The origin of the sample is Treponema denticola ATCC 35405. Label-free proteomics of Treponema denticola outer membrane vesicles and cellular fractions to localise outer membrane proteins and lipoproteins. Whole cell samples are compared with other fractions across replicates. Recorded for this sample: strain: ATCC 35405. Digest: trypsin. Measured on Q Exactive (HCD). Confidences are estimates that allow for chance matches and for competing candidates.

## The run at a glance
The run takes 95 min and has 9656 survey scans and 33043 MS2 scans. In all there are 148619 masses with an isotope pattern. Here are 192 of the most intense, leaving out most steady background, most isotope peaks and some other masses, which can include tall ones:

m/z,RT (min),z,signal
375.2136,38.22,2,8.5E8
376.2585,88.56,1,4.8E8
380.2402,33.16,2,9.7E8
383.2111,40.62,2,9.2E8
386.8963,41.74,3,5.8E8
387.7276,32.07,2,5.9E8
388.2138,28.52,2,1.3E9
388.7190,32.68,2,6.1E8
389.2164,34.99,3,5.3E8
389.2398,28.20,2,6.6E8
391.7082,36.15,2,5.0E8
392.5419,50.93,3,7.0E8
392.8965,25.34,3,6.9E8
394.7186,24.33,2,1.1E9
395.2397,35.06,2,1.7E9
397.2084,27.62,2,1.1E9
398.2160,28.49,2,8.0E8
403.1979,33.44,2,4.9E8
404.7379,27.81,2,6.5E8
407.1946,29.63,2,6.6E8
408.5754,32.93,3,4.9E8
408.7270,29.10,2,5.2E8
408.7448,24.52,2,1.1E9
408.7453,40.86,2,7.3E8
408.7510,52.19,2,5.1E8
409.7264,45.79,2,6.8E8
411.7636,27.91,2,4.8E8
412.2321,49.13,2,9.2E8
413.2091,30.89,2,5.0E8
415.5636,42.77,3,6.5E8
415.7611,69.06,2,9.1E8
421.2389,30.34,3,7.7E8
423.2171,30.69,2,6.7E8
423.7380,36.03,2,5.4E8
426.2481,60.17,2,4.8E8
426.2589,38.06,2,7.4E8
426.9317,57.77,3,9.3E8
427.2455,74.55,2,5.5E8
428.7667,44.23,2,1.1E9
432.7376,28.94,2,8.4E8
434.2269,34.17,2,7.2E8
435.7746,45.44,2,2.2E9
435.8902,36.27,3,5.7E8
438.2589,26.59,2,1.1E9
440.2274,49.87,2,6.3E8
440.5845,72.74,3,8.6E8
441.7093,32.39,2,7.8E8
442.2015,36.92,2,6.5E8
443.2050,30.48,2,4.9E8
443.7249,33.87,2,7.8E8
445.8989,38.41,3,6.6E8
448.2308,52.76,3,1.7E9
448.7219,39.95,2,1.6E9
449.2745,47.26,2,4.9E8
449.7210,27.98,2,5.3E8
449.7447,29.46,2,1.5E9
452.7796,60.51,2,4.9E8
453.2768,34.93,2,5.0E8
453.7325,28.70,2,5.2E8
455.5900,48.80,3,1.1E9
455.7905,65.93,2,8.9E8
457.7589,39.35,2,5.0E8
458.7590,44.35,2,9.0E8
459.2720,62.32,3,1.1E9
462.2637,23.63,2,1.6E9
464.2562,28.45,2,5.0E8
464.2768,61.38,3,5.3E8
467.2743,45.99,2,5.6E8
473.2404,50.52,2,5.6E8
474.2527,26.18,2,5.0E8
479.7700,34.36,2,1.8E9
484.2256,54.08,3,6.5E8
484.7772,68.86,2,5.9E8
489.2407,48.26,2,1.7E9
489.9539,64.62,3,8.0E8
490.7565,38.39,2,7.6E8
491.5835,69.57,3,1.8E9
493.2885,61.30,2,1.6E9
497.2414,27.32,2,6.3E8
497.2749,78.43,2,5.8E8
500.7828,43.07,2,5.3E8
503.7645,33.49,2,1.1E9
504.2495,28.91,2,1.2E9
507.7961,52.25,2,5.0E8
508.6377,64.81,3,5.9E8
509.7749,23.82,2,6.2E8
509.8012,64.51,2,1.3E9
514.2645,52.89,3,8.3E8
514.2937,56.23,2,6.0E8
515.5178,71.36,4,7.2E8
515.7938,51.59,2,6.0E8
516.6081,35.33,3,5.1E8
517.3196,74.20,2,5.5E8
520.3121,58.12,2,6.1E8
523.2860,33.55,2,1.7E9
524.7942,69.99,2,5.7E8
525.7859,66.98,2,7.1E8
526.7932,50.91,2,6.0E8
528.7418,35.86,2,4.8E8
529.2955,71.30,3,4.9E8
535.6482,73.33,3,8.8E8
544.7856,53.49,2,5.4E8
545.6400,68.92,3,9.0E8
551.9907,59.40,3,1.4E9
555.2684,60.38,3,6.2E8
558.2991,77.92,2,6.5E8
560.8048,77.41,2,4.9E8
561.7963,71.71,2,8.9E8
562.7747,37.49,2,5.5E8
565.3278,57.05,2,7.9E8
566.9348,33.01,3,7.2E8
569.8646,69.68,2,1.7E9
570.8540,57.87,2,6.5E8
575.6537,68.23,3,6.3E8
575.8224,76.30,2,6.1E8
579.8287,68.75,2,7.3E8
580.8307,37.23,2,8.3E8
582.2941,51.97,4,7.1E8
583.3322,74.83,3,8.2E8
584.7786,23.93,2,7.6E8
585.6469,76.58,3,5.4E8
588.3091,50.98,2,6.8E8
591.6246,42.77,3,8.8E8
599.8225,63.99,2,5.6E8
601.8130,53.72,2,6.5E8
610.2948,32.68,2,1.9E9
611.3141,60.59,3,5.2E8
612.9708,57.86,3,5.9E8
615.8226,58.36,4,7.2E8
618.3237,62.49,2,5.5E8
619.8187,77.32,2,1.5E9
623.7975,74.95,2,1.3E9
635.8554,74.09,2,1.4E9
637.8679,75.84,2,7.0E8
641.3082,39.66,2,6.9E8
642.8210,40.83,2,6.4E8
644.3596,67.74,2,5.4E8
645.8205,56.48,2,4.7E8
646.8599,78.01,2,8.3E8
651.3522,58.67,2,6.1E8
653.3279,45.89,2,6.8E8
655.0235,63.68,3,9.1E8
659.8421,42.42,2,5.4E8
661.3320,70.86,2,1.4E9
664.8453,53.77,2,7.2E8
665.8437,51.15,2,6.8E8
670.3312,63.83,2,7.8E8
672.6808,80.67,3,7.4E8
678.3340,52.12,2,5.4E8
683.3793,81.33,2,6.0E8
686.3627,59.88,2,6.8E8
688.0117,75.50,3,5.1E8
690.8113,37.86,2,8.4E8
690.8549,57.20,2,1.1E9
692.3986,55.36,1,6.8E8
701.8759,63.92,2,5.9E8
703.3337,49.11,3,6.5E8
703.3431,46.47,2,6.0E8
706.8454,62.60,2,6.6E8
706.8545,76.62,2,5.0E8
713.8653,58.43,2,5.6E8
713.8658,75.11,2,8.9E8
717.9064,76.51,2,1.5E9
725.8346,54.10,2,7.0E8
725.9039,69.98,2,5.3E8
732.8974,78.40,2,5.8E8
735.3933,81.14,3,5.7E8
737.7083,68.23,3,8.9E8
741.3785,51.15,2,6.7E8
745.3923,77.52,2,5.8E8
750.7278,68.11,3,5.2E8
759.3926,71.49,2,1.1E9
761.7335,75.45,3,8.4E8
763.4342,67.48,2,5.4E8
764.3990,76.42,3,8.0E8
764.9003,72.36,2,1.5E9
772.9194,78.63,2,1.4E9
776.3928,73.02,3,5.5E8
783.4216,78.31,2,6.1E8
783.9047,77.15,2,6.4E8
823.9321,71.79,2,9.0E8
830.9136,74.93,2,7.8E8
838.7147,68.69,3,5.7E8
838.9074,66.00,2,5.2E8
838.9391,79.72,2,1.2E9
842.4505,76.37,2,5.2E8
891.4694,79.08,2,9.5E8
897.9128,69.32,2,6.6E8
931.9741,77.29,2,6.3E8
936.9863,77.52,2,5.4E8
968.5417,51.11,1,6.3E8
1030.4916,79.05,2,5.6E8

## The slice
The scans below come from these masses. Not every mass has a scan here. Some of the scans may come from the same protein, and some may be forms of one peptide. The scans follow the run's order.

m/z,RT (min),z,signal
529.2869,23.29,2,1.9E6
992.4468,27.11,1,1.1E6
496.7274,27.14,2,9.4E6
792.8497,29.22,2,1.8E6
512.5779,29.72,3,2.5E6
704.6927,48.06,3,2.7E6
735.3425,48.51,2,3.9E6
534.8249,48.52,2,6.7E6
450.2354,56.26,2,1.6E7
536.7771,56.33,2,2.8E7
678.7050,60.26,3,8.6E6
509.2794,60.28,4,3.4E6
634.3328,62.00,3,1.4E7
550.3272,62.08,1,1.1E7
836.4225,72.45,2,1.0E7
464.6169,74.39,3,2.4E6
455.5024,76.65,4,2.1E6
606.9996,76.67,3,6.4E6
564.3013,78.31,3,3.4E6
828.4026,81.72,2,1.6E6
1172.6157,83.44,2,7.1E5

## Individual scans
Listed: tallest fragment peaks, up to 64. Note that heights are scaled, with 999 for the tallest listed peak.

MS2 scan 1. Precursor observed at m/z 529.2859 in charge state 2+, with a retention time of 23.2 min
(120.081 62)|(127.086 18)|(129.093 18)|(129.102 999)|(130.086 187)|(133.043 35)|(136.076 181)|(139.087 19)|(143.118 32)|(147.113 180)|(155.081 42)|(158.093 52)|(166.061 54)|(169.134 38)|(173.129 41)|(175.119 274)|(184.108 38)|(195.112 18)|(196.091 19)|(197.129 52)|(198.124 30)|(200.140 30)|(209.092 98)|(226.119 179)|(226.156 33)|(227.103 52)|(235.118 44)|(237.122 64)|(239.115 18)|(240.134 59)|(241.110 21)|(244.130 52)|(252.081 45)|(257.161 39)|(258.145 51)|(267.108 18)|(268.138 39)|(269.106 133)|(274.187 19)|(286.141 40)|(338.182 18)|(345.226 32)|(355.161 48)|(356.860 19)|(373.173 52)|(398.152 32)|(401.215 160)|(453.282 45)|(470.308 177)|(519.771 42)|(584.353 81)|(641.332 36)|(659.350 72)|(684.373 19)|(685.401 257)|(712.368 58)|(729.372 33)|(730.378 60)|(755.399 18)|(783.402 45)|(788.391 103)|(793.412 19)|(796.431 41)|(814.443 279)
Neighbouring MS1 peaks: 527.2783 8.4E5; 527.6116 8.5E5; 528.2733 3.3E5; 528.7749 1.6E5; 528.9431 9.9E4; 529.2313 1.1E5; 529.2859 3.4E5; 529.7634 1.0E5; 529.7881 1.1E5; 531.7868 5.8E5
Assigned peaks:
175.119 y(1)+
274.187 y(2)+
470.308 y(4)+
584.353 y(5)+
685.401 y(6)+
814.443 y(7)+
244.130 b(2)+
373.173 b(3)+
158.093 y(1)-NH3+
257.161 y(2)-NH3+
453.282 y(4)-NH3+
796.431 y(7)-H2O+
226.119 b(2)-H2O+
227.103 b(2)-NH3+
355.161 b(3)-H2O+
Shortlist: {"DKETNPVVR": 0.99}
From: Inner membrane protein (TDE_1436, Q73MS1)
Probable second peptide in the scan: MHEANEIGR, charge 2, m/z 528.75; its peaks: b(2)+ 269.106, y(3)+ 345.226, b(3)+ 398.152, y(6)+ 659.350, y(7)+ 788.391

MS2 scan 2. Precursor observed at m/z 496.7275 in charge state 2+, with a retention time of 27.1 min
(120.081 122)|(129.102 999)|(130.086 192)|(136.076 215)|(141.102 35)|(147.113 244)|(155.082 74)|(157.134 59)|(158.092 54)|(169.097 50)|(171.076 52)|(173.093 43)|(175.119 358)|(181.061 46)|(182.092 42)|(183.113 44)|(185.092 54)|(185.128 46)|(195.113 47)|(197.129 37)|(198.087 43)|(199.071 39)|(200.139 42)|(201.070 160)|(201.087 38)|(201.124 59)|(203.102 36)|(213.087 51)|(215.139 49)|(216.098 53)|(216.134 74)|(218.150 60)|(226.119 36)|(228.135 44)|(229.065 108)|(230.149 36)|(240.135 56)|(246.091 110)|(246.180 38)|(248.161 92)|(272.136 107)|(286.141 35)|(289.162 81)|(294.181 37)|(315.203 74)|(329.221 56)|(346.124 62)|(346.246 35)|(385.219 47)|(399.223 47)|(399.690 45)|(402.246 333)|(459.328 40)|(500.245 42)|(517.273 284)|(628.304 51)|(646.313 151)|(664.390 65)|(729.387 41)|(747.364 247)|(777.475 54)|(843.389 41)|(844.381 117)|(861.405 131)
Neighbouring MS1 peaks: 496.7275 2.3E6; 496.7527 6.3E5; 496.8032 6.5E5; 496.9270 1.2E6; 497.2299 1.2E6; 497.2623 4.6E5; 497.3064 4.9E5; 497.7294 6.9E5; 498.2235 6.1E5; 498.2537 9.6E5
Assigned peaks:
175.119 y(1)+
289.162 y(2)+
402.246 y(3)+
517.273 y(4)+
646.313 y(5)+
747.364 y(6)+
861.405 y(7)+
246.091 b(2)+
158.092 y(1)-NH3+
272.136 y(2)-NH3+
385.219 y(3)-NH3+
500.245 y(4)-NH3+
628.304 y(5)-H2O+
843.389 y(7)-H2O+
844.381 y(7)-NH3+
229.065 b(2)-NH3+
346.124 internal-TED
Shortlist: {"MNTEDLNR": 0.99}
From: Signal peptidase I (TDE_2219, Q73KJ9)

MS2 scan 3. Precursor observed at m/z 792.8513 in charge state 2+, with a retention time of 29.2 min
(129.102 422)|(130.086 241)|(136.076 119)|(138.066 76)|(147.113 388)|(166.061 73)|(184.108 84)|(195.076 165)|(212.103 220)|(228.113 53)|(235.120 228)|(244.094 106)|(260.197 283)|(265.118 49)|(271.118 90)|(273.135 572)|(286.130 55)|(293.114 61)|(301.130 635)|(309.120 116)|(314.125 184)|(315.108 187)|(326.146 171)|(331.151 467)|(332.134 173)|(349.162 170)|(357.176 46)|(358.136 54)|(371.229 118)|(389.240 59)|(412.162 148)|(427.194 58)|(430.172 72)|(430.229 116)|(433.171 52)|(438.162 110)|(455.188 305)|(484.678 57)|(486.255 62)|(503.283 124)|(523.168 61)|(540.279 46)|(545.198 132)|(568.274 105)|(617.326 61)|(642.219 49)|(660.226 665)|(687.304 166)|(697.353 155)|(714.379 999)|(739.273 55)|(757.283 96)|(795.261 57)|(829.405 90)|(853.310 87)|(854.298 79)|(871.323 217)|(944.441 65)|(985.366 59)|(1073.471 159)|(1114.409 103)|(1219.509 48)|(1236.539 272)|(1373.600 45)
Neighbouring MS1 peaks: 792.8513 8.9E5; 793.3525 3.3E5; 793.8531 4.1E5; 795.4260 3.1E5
Assigned peaks:
147.113 y(1)+
260.197 y(2)+
389.240 y(3)+
503.283 y(4)+
617.326 y(5)+
714.379 y(6)+
829.405 y(7)+
944.441 y(8)+
1073.471 y(9)+
1236.539 y(10)+
1373.600 y(11)+
687.304 y(11)++
212.103 b(2)+
349.162 b(3)+
871.323 b(7)+
129.102 y(1)-H2O+
130.086 y(1)-NH3+
371.229 y(3)-H2O+
486.255 y(4)-NH3+
697.353 y(6)-NH3+
1219.509 y(10)-NH3+
195.076 b(2)-NH3+
331.151 b(3)-H2O+
332.134 b(3)-NH3+
739.273 b(6)-NH3+
853.310 b(7)-H2O+
854.298 b(7)-NH3+
184.108 a(2)+
235.120 internal-PH
244.094 internal-NE
265.118 internal-YE-CO
273.135 internal-HY-CO
293.114 internal-YE
301.130 internal-HY
326.146 internal-PNN
357.176 internal-NEL
358.136 internal-NNE
412.162 internal-HYE-H2O
430.172 internal-HYE
455.188 internal-PNNE
523.168 internal-YEDD
545.198 internal-HYED
568.274 internal-PNNEL
757.283 internal-PHYEDD
136.076 imm(Y)
Shortlist: {"NPHYEDDPNNELK": 0.99}
From: Signal peptidase I (TDE_2219, Q73KJ9)

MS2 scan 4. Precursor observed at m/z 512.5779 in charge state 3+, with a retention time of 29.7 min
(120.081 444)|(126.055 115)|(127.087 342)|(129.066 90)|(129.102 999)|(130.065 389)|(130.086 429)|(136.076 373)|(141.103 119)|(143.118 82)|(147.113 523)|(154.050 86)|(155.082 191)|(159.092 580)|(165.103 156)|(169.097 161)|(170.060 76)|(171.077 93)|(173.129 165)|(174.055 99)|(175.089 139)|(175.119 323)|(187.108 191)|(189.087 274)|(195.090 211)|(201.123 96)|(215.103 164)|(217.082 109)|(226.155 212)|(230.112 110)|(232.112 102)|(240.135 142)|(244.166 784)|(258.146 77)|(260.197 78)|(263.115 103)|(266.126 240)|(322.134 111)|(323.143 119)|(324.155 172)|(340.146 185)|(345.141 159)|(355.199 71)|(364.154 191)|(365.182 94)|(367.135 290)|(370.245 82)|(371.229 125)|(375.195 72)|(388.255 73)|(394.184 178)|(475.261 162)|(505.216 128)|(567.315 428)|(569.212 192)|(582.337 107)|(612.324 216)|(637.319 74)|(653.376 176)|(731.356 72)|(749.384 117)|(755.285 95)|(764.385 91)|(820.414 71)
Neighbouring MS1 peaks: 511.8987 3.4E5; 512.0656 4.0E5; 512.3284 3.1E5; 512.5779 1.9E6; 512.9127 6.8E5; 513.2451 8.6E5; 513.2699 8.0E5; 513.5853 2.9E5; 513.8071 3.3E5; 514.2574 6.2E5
Assigned peaks:
147.113 y(1)+
260.197 y(2)+
388.255 y(3)+
582.337 y(5)+
653.376 y(6)+
340.146 b(3)+
569.212 b(6)+
755.285 b(7)+
129.102 y(1)-H2O+
130.086 y(1)-NH3+
370.245 y(3)-H2O+
371.229 y(3)-NH3+
322.134 b(3)-H2O+
175.089 a(2)+
266.126 internal-AGH
367.135 internal-HGGD
394.184 internal-QAGH
159.092 imm(W)
Shortlist: {"AMHGGDWQAGHQLK": 0.99}
From: Inner membrane protein (TDE_1436, Q73MS1)

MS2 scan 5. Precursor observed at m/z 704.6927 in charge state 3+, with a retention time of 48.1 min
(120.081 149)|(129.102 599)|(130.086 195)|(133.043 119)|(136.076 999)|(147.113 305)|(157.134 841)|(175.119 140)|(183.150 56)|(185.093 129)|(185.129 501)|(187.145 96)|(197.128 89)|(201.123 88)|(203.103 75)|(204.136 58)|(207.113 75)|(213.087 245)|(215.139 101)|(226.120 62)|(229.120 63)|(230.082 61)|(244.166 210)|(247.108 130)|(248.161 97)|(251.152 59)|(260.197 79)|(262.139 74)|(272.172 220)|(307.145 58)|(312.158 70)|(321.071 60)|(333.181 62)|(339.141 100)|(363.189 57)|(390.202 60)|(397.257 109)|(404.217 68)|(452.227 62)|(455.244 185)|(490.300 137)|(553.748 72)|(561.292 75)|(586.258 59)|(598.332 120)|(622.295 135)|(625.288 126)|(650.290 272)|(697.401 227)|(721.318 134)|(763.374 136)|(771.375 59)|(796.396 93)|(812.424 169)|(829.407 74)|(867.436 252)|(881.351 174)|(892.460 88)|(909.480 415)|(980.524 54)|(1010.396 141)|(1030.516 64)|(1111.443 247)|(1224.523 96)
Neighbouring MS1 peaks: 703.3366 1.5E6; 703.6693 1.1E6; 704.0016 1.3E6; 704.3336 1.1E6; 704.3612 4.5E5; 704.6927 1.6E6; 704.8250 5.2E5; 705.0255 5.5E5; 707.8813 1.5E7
Assigned peaks:
147.113 y(1)+
260.197 y(2)+
397.257 y(3)+
598.332 y(5)+
697.401 y(6)+
812.424 y(7)+
909.480 y(8)+
455.244 y(8)++
980.524 y(9)+
796.396 b(7)+
867.436 b(8)+
129.102 y(1)-H2O+
130.086 y(1)-NH3+
892.460 y(8)-NH3+
312.158 internal-PDV
339.141 internal-SNH
452.227 internal-SNHI
650.290 internal-PDVSNH
120.081 imm(F)
136.076 imm(Y)
Shortlist: {"KVFYNSGAYTAPDVSNHIK isolated at M+1": 0.99}
From: Inner membrane protein (TDE_1436, Q73MS1)

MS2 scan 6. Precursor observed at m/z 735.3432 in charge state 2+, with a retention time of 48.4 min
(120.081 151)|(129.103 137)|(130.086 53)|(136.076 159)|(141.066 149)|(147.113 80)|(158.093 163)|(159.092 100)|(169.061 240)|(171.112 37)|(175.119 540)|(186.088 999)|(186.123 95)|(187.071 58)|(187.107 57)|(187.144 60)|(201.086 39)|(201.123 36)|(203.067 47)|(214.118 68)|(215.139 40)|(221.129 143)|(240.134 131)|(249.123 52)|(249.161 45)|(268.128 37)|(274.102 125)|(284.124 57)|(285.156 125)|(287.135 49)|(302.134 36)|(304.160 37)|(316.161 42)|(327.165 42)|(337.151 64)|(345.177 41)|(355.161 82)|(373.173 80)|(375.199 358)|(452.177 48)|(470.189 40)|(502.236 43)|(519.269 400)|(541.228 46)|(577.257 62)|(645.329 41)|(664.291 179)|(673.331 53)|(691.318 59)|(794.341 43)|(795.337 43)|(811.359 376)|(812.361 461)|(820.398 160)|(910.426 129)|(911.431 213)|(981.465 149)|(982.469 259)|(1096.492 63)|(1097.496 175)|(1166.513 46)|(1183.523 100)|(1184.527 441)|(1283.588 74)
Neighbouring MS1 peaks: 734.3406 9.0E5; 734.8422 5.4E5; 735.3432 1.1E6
Assigned peaks:
175.119 y(1)+
304.160 y(2)+
375.199 y(3)+
577.257 y(5)+
664.291 y(6)+
811.359 y(7)+
910.426 y(8)+
981.465 y(9)+
1096.492 y(10)+
1183.523 y(11)+
186.088 b(2)+
285.156 b(3)+
287.135 y(2)-NH3+
169.061 b(2)-NH3+
268.128 b(3)-NH3+
355.161 b(4)-NH3+
470.189 b(5)-NH3+
541.228 b(6)-NH3+
158.093 a(2)+
171.112 internal-AV
186.123 internal-NV-CO
187.071 internal-DA
187.107 internal-VS
201.086 internal-AE
203.067 internal-SD
214.118 internal-NV
274.102 internal-SDA
284.124 internal-VSD-H2O
302.134 internal-VSD
373.173 internal-VSDA
120.081 imm(F)
812.361 y(7)+ 13C
911.431 y(8)+ 13C
982.469 y(9)+ 13C
1097.496 y(10)+ 13C
1184.527 y(11)+ 13C
Shortlist: {"ANVSDAVFSSDAER isolated at M+2": 0.99}
From: Signal peptidase I (TDE_2219, Q73KJ9)

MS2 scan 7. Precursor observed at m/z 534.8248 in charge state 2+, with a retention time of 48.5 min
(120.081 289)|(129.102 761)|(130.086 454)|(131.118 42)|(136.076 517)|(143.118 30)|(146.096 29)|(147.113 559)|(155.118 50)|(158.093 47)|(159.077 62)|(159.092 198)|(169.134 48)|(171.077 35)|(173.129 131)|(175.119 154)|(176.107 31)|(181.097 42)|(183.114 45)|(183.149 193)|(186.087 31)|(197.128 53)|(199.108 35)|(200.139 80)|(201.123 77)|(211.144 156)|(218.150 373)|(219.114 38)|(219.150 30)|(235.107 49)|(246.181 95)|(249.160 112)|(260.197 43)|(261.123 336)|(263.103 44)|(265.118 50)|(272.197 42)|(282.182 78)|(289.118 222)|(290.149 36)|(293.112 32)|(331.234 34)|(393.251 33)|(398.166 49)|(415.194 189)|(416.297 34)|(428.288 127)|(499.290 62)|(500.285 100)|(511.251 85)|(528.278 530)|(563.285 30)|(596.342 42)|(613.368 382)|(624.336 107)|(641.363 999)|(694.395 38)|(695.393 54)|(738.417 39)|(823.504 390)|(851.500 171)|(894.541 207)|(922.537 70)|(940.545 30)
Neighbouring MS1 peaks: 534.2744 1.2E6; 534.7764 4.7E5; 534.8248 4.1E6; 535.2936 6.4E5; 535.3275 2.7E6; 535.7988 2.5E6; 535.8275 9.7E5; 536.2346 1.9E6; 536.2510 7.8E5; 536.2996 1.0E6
Assigned peaks:
147.113 y(1)+
218.150 y(2)+
331.234 y(3)+
428.288 y(4)+
415.194 b(3)+
528.278 b(4)+
641.363 b(5)+
738.417 b(6)+
851.500 b(7)+
922.537 b(8)+
129.102 y(1)-H2O+
130.086 y(1)-NH3+
200.139 y(2)-H2O+
201.123 y(2)-NH3+
398.166 b(3)-NH3+
511.251 b(4)-NH3+
624.336 b(5)-NH3+
500.285 a(4)+
613.368 a(5)+
823.504 a(7)+
894.541 a(8)+
183.149 internal-IP-CO
211.144 internal-IP
282.182 internal-PLA
Shortlist: {"REELIPLAK": 0.99}
From: Inner membrane protein (TDE_1436, Q73MS1)

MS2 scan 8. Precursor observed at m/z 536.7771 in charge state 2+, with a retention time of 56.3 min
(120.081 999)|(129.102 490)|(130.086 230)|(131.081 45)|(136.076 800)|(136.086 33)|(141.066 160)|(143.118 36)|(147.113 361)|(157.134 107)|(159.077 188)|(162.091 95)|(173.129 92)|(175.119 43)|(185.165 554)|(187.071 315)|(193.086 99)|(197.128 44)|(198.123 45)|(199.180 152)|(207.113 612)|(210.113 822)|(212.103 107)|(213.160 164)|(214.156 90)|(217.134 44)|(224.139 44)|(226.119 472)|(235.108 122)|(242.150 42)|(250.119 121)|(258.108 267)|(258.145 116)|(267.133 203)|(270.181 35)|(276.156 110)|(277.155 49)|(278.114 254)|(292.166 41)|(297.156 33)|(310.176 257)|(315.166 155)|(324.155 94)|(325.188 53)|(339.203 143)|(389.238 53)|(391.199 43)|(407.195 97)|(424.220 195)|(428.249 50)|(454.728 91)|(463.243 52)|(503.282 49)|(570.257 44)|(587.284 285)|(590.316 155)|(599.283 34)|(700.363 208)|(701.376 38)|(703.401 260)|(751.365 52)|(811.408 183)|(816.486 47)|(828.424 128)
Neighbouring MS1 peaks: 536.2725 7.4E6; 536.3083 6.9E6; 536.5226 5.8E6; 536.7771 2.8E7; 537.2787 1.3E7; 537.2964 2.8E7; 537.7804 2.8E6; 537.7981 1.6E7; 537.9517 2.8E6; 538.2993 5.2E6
Assigned peaks:
147.113 y(1)+
310.176 y(2)+
424.220 y(3)+
587.284 y(4)+
700.363 y(5)+
828.424 y(6)+
463.243 y(7)++
129.102 y(1)-H2O+
130.086 y(1)-NH3+
292.166 y(2)-H2O+
407.195 y(3)-NH3+
570.257 y(4)-NH3+
454.728 y(7)-NH3++
217.134 a(2)+
339.203 internal-PQI
391.199 internal-IYN
120.081 imm(F)
136.076 imm(Y)
Shortlist: {"FPQIYNYK": 0.99}
From: Signal peptidase I (TDE_2219, Q73KJ9)
Probable second peptide in the scan: ADAILSNLEK, charge 2, m/z 537.30; its peaks: b(2)+ 187.071, b(3)+ 258.108, y(2)+ 276.156, y(3)+ 389.238, y(4)+ 503.282, y(5)+ 590.316, y(6)+ 703.401, y(7)+ 816.486

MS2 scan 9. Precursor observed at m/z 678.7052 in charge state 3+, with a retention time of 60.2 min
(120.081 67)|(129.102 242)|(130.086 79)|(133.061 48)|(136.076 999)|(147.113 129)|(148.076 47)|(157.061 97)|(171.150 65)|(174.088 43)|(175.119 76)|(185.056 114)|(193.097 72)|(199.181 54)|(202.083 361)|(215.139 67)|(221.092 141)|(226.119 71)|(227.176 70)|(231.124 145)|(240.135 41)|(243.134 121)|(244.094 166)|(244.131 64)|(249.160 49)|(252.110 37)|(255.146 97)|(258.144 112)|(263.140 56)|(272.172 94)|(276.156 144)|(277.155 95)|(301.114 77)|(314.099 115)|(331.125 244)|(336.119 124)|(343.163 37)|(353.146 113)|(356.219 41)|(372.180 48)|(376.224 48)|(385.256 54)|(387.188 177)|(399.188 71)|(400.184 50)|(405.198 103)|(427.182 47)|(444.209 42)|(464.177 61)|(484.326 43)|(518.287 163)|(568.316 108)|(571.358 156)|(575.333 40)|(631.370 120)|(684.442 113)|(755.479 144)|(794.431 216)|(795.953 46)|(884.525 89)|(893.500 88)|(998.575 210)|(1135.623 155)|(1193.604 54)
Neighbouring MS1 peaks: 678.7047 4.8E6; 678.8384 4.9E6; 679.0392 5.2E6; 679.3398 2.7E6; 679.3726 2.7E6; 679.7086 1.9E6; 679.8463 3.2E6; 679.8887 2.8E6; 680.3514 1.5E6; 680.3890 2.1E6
Assigned peaks:
175.119 y(1)+
272.172 y(2)+
385.256 y(3)+
484.326 y(4)+
571.358 y(5)+
684.442 y(6)+
755.479 y(7)+
884.525 y(8)+
1135.623 y(10)+
568.316 y(10)++
795.953 y(14)++
202.083 b(2)+
331.125 b(3)+
444.209 b(4)+
255.146 y(2)-NH3+
185.056 b(2)-NH3+
314.099 b(3)-NH3+
427.182 b(4)-NH3+
174.088 a(2)+
356.219 internal-ELL
Shortlist: {"SNELLVDKHNEALSVLPR": 0.99}
From: Inner membrane protein (TDE_1436, Q73MS1)

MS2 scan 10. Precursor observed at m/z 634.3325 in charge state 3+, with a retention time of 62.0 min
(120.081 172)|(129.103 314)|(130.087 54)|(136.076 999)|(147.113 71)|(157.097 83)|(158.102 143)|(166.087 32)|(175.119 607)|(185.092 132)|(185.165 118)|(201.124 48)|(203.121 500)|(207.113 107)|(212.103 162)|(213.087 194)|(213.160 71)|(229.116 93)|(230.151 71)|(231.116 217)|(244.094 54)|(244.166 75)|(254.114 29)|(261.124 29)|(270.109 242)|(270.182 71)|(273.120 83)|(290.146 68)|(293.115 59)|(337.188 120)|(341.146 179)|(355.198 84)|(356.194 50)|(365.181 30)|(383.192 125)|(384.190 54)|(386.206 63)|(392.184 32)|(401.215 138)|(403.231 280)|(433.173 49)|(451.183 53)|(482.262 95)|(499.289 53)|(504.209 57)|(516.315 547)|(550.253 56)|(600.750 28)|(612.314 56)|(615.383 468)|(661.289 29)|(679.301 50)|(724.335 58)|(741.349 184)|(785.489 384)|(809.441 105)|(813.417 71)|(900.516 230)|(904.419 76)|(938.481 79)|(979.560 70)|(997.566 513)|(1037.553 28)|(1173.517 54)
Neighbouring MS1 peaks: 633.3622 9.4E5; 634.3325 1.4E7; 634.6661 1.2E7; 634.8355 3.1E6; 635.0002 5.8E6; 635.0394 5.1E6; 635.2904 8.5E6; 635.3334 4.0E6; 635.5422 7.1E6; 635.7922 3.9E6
Assigned peaks:
175.119 y(1)+
290.146 y(2)+
403.231 y(3)+
516.315 y(4)+
615.383 y(5)+
785.489 y(7)+
900.516 y(8)+
997.566 y(9)+
499.289 y(9)++
230.151 b(2)+
401.215 b(4)+
612.314 b(6)+
741.349 b(7)+
904.419 b(8)+
1173.517 b(11)+
273.120 y(2)-NH3+
386.206 y(3)-NH3+
979.560 y(9)-H2O+
384.190 b(4)-NH3+
185.092 internal-PD-CO
185.165 internal-LV-CO
212.103 internal-NP
213.087 internal-PD
213.160 internal-LV
244.094 internal-NE
261.124 internal-YP
270.109 internal-PDG
270.182 internal-GLV
293.115 internal-EY
341.146 internal-PNE
383.192 internal-PDGL
433.173 internal-YPDG
482.262 internal-PDGLV
504.209 internal-PNEY
136.076 imm(Y)
Shortlist: {"TKGNPNEYPDGLVILDR": 0.99}
From: TPM domain-containing protein (TDE_2528, Q73JY5)

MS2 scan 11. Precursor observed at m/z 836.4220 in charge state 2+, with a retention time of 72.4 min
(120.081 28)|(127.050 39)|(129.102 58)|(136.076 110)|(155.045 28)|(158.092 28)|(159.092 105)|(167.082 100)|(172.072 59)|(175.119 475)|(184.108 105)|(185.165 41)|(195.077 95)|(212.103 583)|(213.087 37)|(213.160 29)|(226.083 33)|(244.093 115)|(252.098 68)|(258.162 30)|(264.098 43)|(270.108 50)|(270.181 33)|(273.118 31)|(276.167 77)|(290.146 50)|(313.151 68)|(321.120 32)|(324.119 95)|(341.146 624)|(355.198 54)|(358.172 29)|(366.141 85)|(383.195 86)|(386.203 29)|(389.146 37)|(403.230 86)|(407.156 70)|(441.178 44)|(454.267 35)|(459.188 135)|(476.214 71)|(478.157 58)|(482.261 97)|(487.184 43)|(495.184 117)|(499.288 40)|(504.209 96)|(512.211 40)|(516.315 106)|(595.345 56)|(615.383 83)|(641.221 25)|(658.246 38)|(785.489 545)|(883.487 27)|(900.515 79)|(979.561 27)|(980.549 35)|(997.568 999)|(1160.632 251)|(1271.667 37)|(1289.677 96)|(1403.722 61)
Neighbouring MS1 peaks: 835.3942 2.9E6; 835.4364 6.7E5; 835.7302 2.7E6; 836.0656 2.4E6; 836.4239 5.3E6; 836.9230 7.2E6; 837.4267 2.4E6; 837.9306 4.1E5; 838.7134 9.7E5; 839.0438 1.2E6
Against scan 10, the neutral mass is about 229.15 Da lighter. Recurring here: that scan's y(2)+, y(3)+, y(4)+, y(5)+, y(7)+, y(8)+, y(9)+ and y(9)++. Shifted by that mass: that scan's b(4)+ to 172.072 (b(2)+ here), b(7)+ to 512.211 (b(5)+ here).
Assigned peaks:
175.119 y(1)+
290.146 y(2)+
403.230 y(3)+
516.315 y(4)+
615.383 y(5)+
785.489 y(7)+
900.515 y(8)+
997.568 y(9)+
499.288 y(9)++
1160.632 y(10)+
1289.677 y(11)+
1403.722 y(12)+
172.072 b(2)+
512.211 b(5)+
158.092 y(1)-NH3+
273.118 y(2)-NH3+
386.203 y(3)-NH3+
883.487 y(8)-NH3+
979.561 y(9)-H2O+
980.549 y(9)-NH3+
1271.667 y(11)-H2O+
155.045 b(2)-NH3+
252.098 b(3)-NH3+
366.141 b(4)-NH3+
495.184 b(5)-NH3+
658.246 b(6)-NH3+
184.108 internal-NP-CO
185.165 internal-LV-CO
212.103 internal-NP
213.087 internal-PD
213.160 internal-LV
226.083 internal-NE-H2O
244.093 internal-NE
270.108 internal-PDG
270.181 internal-GLV
341.146 internal-PNE
383.195 internal-PDGL
389.146 internal-NEY-H2O
407.156 internal-NEY
482.261 internal-PDGLV
504.209 internal-PNEY
595.345 internal-PDGLVI
136.076 imm(Y)
Shortlist: {"GNPNEYPDGLVILDR": 0.99}
From: TPM domain-containing protein (TDE_2528, Q73JY5)

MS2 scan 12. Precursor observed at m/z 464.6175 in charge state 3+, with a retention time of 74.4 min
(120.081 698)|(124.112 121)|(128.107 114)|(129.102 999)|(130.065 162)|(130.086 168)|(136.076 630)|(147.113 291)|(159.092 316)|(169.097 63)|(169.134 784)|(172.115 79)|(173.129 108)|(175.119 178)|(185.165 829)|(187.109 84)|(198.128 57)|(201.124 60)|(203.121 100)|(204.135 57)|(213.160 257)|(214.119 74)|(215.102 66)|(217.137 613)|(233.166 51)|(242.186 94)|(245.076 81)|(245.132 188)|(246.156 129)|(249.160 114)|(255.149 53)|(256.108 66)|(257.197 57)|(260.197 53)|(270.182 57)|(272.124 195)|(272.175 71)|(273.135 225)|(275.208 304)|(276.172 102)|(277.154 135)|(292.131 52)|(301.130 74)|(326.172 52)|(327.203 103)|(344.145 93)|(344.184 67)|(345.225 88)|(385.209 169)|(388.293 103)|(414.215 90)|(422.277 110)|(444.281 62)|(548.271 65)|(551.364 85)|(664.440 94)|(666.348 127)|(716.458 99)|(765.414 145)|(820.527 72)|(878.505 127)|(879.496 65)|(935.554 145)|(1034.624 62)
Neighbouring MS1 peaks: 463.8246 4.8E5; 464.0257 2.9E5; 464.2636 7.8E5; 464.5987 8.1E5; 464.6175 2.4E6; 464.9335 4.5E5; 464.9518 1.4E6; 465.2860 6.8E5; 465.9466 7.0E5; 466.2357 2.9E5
Assigned peaks:
147.113 y(1)+
275.208 y(2)+
388.293 y(3)+
664.440 y(5)+
820.527 y(7)+
935.554 y(8)+
1034.624 y(9)+
245.132 b(2)+
129.102 y(1)-H2O+
130.086 y(1)-NH3+
257.197 y(2)-H2O+
217.137 a(2)+
270.182 internal-GVL
272.124 internal-VDG
385.209 internal-LVDG
136.076 imm(Y)
Shortlist: {"LMLVDGVLYIKK": 0.99}
From: Signal peptidase I (TDE_2219, Q73KJ9)
Probable second peptide in the scan: IVNWLVDEFKK, charge 3, m/z 464.26; its peaks: b(2)+ 213.160, b(3)+ 327.203, y(3)+ 422.277, y(5)+ 666.348, y(6)+ 765.414, y(7)+ 878.505

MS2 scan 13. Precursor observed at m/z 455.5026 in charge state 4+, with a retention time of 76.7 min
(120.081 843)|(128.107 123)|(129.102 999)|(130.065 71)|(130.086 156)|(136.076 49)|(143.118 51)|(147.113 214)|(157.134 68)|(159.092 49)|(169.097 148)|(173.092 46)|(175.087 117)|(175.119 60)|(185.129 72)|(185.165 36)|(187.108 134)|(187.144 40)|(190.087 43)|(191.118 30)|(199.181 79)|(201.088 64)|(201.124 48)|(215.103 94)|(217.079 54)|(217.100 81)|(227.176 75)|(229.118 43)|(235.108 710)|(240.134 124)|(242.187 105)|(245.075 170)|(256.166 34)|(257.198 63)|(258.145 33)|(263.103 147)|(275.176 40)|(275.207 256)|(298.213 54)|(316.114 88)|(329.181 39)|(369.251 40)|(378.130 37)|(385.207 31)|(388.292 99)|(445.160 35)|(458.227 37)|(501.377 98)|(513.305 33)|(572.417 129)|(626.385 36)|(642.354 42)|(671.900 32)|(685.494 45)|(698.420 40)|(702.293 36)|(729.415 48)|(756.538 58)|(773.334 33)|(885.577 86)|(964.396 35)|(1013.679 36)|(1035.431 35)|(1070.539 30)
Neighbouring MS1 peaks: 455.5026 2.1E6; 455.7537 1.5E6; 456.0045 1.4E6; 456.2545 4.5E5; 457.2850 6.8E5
Assigned peaks:
147.113 y(1)+
275.207 y(2)+
388.292 y(3)+
501.377 y(4)+
572.417 y(5)+
685.494 y(6)+
756.538 y(7)+
885.577 y(8)+
1013.679 y(9)+
671.900 y(12)++
729.415 y(13)++
215.103 b(2)+
129.102 y(1)-H2O+
130.086 y(1)-NH3+
257.198 y(2)-H2O+
187.108 a(2)+
256.166 internal-ALA
298.213 internal-LAL
316.114 internal-DEA
329.181 internal-AEK
369.251 internal-ALAL
378.130 internal-DFD
385.207 internal-EALA
445.160 internal-DEAE
458.227 internal-EAEK
120.081 imm(F)
Shortlist: {"VDFDEAEKEALALIKK": 0.99}
From: Signal peptidase I (TDE_2219, Q73KJ9)

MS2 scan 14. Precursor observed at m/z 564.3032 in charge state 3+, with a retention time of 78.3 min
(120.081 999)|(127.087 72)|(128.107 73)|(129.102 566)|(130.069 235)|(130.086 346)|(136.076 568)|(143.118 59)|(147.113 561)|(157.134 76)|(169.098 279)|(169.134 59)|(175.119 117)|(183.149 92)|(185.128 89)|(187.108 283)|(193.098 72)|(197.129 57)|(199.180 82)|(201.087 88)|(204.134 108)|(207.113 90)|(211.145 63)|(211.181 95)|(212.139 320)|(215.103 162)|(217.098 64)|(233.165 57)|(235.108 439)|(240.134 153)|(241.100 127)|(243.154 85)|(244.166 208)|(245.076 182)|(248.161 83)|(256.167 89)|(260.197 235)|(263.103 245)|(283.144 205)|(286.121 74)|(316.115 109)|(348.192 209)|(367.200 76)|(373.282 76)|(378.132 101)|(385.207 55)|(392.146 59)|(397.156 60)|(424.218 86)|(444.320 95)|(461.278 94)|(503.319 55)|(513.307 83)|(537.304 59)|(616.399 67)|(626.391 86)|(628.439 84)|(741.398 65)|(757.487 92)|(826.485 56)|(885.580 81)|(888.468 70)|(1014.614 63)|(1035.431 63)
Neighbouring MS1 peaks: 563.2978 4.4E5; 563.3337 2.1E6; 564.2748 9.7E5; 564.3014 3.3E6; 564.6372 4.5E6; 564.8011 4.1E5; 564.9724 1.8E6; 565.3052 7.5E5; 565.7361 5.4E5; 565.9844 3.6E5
Relative to scan 13, the neutral mass is about 128.09 Da lighter. Recurring here: scan 13's b(2)+ and y(1)+. Shifted by that mass: that scan's y(3)+ to 260.197 (y(2)+ here), y(4)+ to 373.282 (y(3)+ here), y(5)+ to 444.320 (y(4)+ here), y(7)+ to 628.439 (y(6)+ here), y(8)+ to 757.487 (y(7)+ here).
Assigned peaks:
147.113 y(1)+
260.197 y(2)+
373.282 y(3)+
444.320 y(4)+
628.439 y(6)+
757.487 y(7)+
885.580 y(8)+
1014.614 y(9)+
215.103 b(2)+
129.102 y(1)-H2O+
130.086 y(1)-NH3+
187.108 a(2)+
256.167 internal-ALA
316.115 internal-DEA
378.132 internal-DFD
385.207 internal-EALA
392.146 internal-FDE
120.081 imm(F)
Shortlist: {"VDFDEAEKEALALIK": 0.99}
From: Signal peptidase I (TDE_2219, Q73KJ9)

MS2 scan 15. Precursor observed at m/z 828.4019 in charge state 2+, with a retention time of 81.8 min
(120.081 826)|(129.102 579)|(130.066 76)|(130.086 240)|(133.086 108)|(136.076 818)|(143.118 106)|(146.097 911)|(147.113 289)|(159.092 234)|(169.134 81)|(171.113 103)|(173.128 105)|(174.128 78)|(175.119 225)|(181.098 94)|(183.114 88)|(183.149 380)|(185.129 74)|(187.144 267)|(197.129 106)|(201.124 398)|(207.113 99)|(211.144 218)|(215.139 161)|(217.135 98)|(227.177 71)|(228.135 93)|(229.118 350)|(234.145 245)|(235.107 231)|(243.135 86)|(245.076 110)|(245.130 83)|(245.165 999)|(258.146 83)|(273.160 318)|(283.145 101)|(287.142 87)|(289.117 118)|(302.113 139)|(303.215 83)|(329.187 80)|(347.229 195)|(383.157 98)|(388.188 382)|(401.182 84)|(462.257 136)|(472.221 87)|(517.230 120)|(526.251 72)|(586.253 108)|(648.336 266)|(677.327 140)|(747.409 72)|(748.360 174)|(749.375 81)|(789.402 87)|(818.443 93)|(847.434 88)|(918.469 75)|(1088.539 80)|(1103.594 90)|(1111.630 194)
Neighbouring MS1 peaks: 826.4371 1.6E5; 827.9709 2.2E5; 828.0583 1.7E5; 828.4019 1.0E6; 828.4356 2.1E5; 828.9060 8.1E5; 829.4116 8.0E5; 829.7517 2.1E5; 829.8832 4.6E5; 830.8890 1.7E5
Assigned peaks:
147.113 y(1)+
234.145 y(2)+
347.229 y(3)+
462.257 y(4)+
648.336 y(5)+
747.409 y(6)+
818.443 y(7)+
273.160 b(2)+
388.188 b(3)+
517.230 b(4)+
129.102 y(1)-H2O+
130.086 y(1)-NH3+
586.253 b(5)-H2O+
245.165 a(2)+
143.118 internal-AV-CO
171.113 internal-AV
173.128 internal-LS-CO
183.114 internal-LS-H2O
201.124 internal-LS
207.113 internal-AY-CO
229.118 internal-DL
235.107 internal-AY
245.076 internal-DE
302.113 internal-WD
401.182 internal-VWD
472.221 internal-AVWD
120.081 imm(F)
136.076 imm(Y)
159.092 imm(W)
Shortlist: {"(+26)-VFDESAYAVWDLSK": 0.90}
From: Signal peptidase I (TDE_2219, Q73KJ9)

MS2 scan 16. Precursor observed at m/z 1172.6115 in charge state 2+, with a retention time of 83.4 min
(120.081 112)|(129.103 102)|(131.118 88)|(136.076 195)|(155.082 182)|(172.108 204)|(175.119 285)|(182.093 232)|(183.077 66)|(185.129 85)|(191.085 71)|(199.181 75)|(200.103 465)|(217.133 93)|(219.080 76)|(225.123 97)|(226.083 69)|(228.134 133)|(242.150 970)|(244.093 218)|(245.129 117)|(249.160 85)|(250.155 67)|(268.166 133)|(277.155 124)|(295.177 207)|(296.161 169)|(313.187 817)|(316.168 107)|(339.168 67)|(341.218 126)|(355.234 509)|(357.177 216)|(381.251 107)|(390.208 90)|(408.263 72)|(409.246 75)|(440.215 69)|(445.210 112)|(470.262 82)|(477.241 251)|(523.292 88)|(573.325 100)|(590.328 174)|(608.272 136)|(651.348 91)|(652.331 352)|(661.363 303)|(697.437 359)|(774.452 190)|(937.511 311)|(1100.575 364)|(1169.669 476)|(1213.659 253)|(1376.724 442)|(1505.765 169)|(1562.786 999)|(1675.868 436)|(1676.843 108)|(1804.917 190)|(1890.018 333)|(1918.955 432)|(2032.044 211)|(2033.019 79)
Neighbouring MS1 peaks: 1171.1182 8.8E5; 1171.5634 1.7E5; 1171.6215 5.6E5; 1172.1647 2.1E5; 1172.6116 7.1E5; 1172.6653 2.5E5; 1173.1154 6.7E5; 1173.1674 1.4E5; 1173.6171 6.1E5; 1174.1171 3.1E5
Assigned peaks:
175.119 y(1)+
390.208 y(3)+
477.241 y(4)+
590.328 y(5)+
661.363 y(6)+
774.452 y(7)+
937.511 y(8)+
1100.575 y(9)+
1213.659 y(10)+
1376.724 y(11)+
1505.765 y(12)+
1562.786 y(13)+
1675.868 y(14)+
1804.917 y(15)+
1918.955 y(16)+
2032.044 y(17)+
200.103 b(2)+
313.187 b(3)+
182.093 b(2)-H2O+
183.077 b(2)-NH3+
295.177 b(3)-H2O+
296.161 b(3)-NH3+
408.263 b(4)-H2O+
409.246 b(4)-NH3+
523.292 b(5)-NH3+
651.348 b(6)-H2O+
652.331 b(6)-NH3+
172.108 a(2)+
185.129 internal-AI
226.083 internal-NE-H2O
228.134 internal-IN
244.093 internal-NE
249.160 internal-YL-CO
277.155 internal-YL
339.168 internal-INE-H2O
341.218 internal-IIN
357.177 internal-INE
470.262 internal-IINE
136.076 imm(Y)
Shortlist: {"QAIINELGEYLYYLALSSQR": 0.99}
From: Signal peptidase I (TDE_2219, Q73KJ9)

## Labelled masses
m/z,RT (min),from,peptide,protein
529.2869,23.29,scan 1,DKETNPVVR,Inner membrane protein (Q73MS1)
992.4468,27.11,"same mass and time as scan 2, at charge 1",MNTEDLNR,Signal peptidase I (Q73KJ9)
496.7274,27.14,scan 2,MNTEDLNR,Signal peptidase I (Q73KJ9)
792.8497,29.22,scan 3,NPHYEDDPNNELK,Signal peptidase I (Q73KJ9)
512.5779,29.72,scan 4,AMHGGDWQAGHQLK,Inner membrane protein (Q73MS1)
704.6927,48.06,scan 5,KVFYNSGAYTAPDVSNHIK isolated at M+1,Inner membrane protein (Q73MS1)
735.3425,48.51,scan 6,ANVSDAVFSSDAER isolated at M+2,Signal peptidase I (Q73KJ9)
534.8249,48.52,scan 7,REELIPLAK,Inner membrane protein (Q73MS1)
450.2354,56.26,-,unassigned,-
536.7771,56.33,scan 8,FPQIYNYK,Signal peptidase I (Q73KJ9)
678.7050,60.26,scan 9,SNELLVDKHNEALSVLPR,Inner membrane protein (Q73MS1)
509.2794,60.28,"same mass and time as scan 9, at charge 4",SNELLVDKHNEALSVLPR,Inner membrane protein (Q73MS1)
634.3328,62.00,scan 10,TKGNPNEYPDGLVILDR,TPM domain-containing protein (Q73JY5)
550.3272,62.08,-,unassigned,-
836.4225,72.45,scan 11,GNPNEYPDGLVILDR,TPM domain-containing protein (Q73JY5)
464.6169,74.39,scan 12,LMLVDGVLYIKK,Signal peptidase I (Q73KJ9)
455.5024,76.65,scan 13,VDFDEAEKEALALIKK,Signal peptidase I (Q73KJ9)
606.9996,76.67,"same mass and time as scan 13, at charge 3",VDFDEAEKEALALIKK,Signal peptidase I (Q73KJ9)
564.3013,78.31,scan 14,VDFDEAEKEALALIK,Signal peptidase I (Q73KJ9)
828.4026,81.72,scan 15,(+26)-VFDESAYAVWDLSK,Signal peptidase I (Q73KJ9)
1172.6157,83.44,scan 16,QAIINELGEYLYYLALSSQR,Signal peptidase I (Q73KJ9)

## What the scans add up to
- Scans 1, 4, 5, 7 and 9: 5 peptides of Inner membrane protein (TDE_1436, Q73MS1). These scans cover residues 554-571, 640-648, 665-683, 731-739 and 871-884 of its 916 residues.
- Scans 2, 3, 6, 8, 12, 13, 14, 15 and 16: 9 peptides of Signal peptidase I (TDE_2219, Q73KJ9). These scans cover residues 199-206, 215-227, 269-280, 288-301, 315-322, 333-348 and 444-477 of its 561 residues.
- Scans 10 and 11: 2 peptides of TPM domain-containing protein (TDE_2528, Q73JY5). These scans cover residues 214-230 of its 230 residues.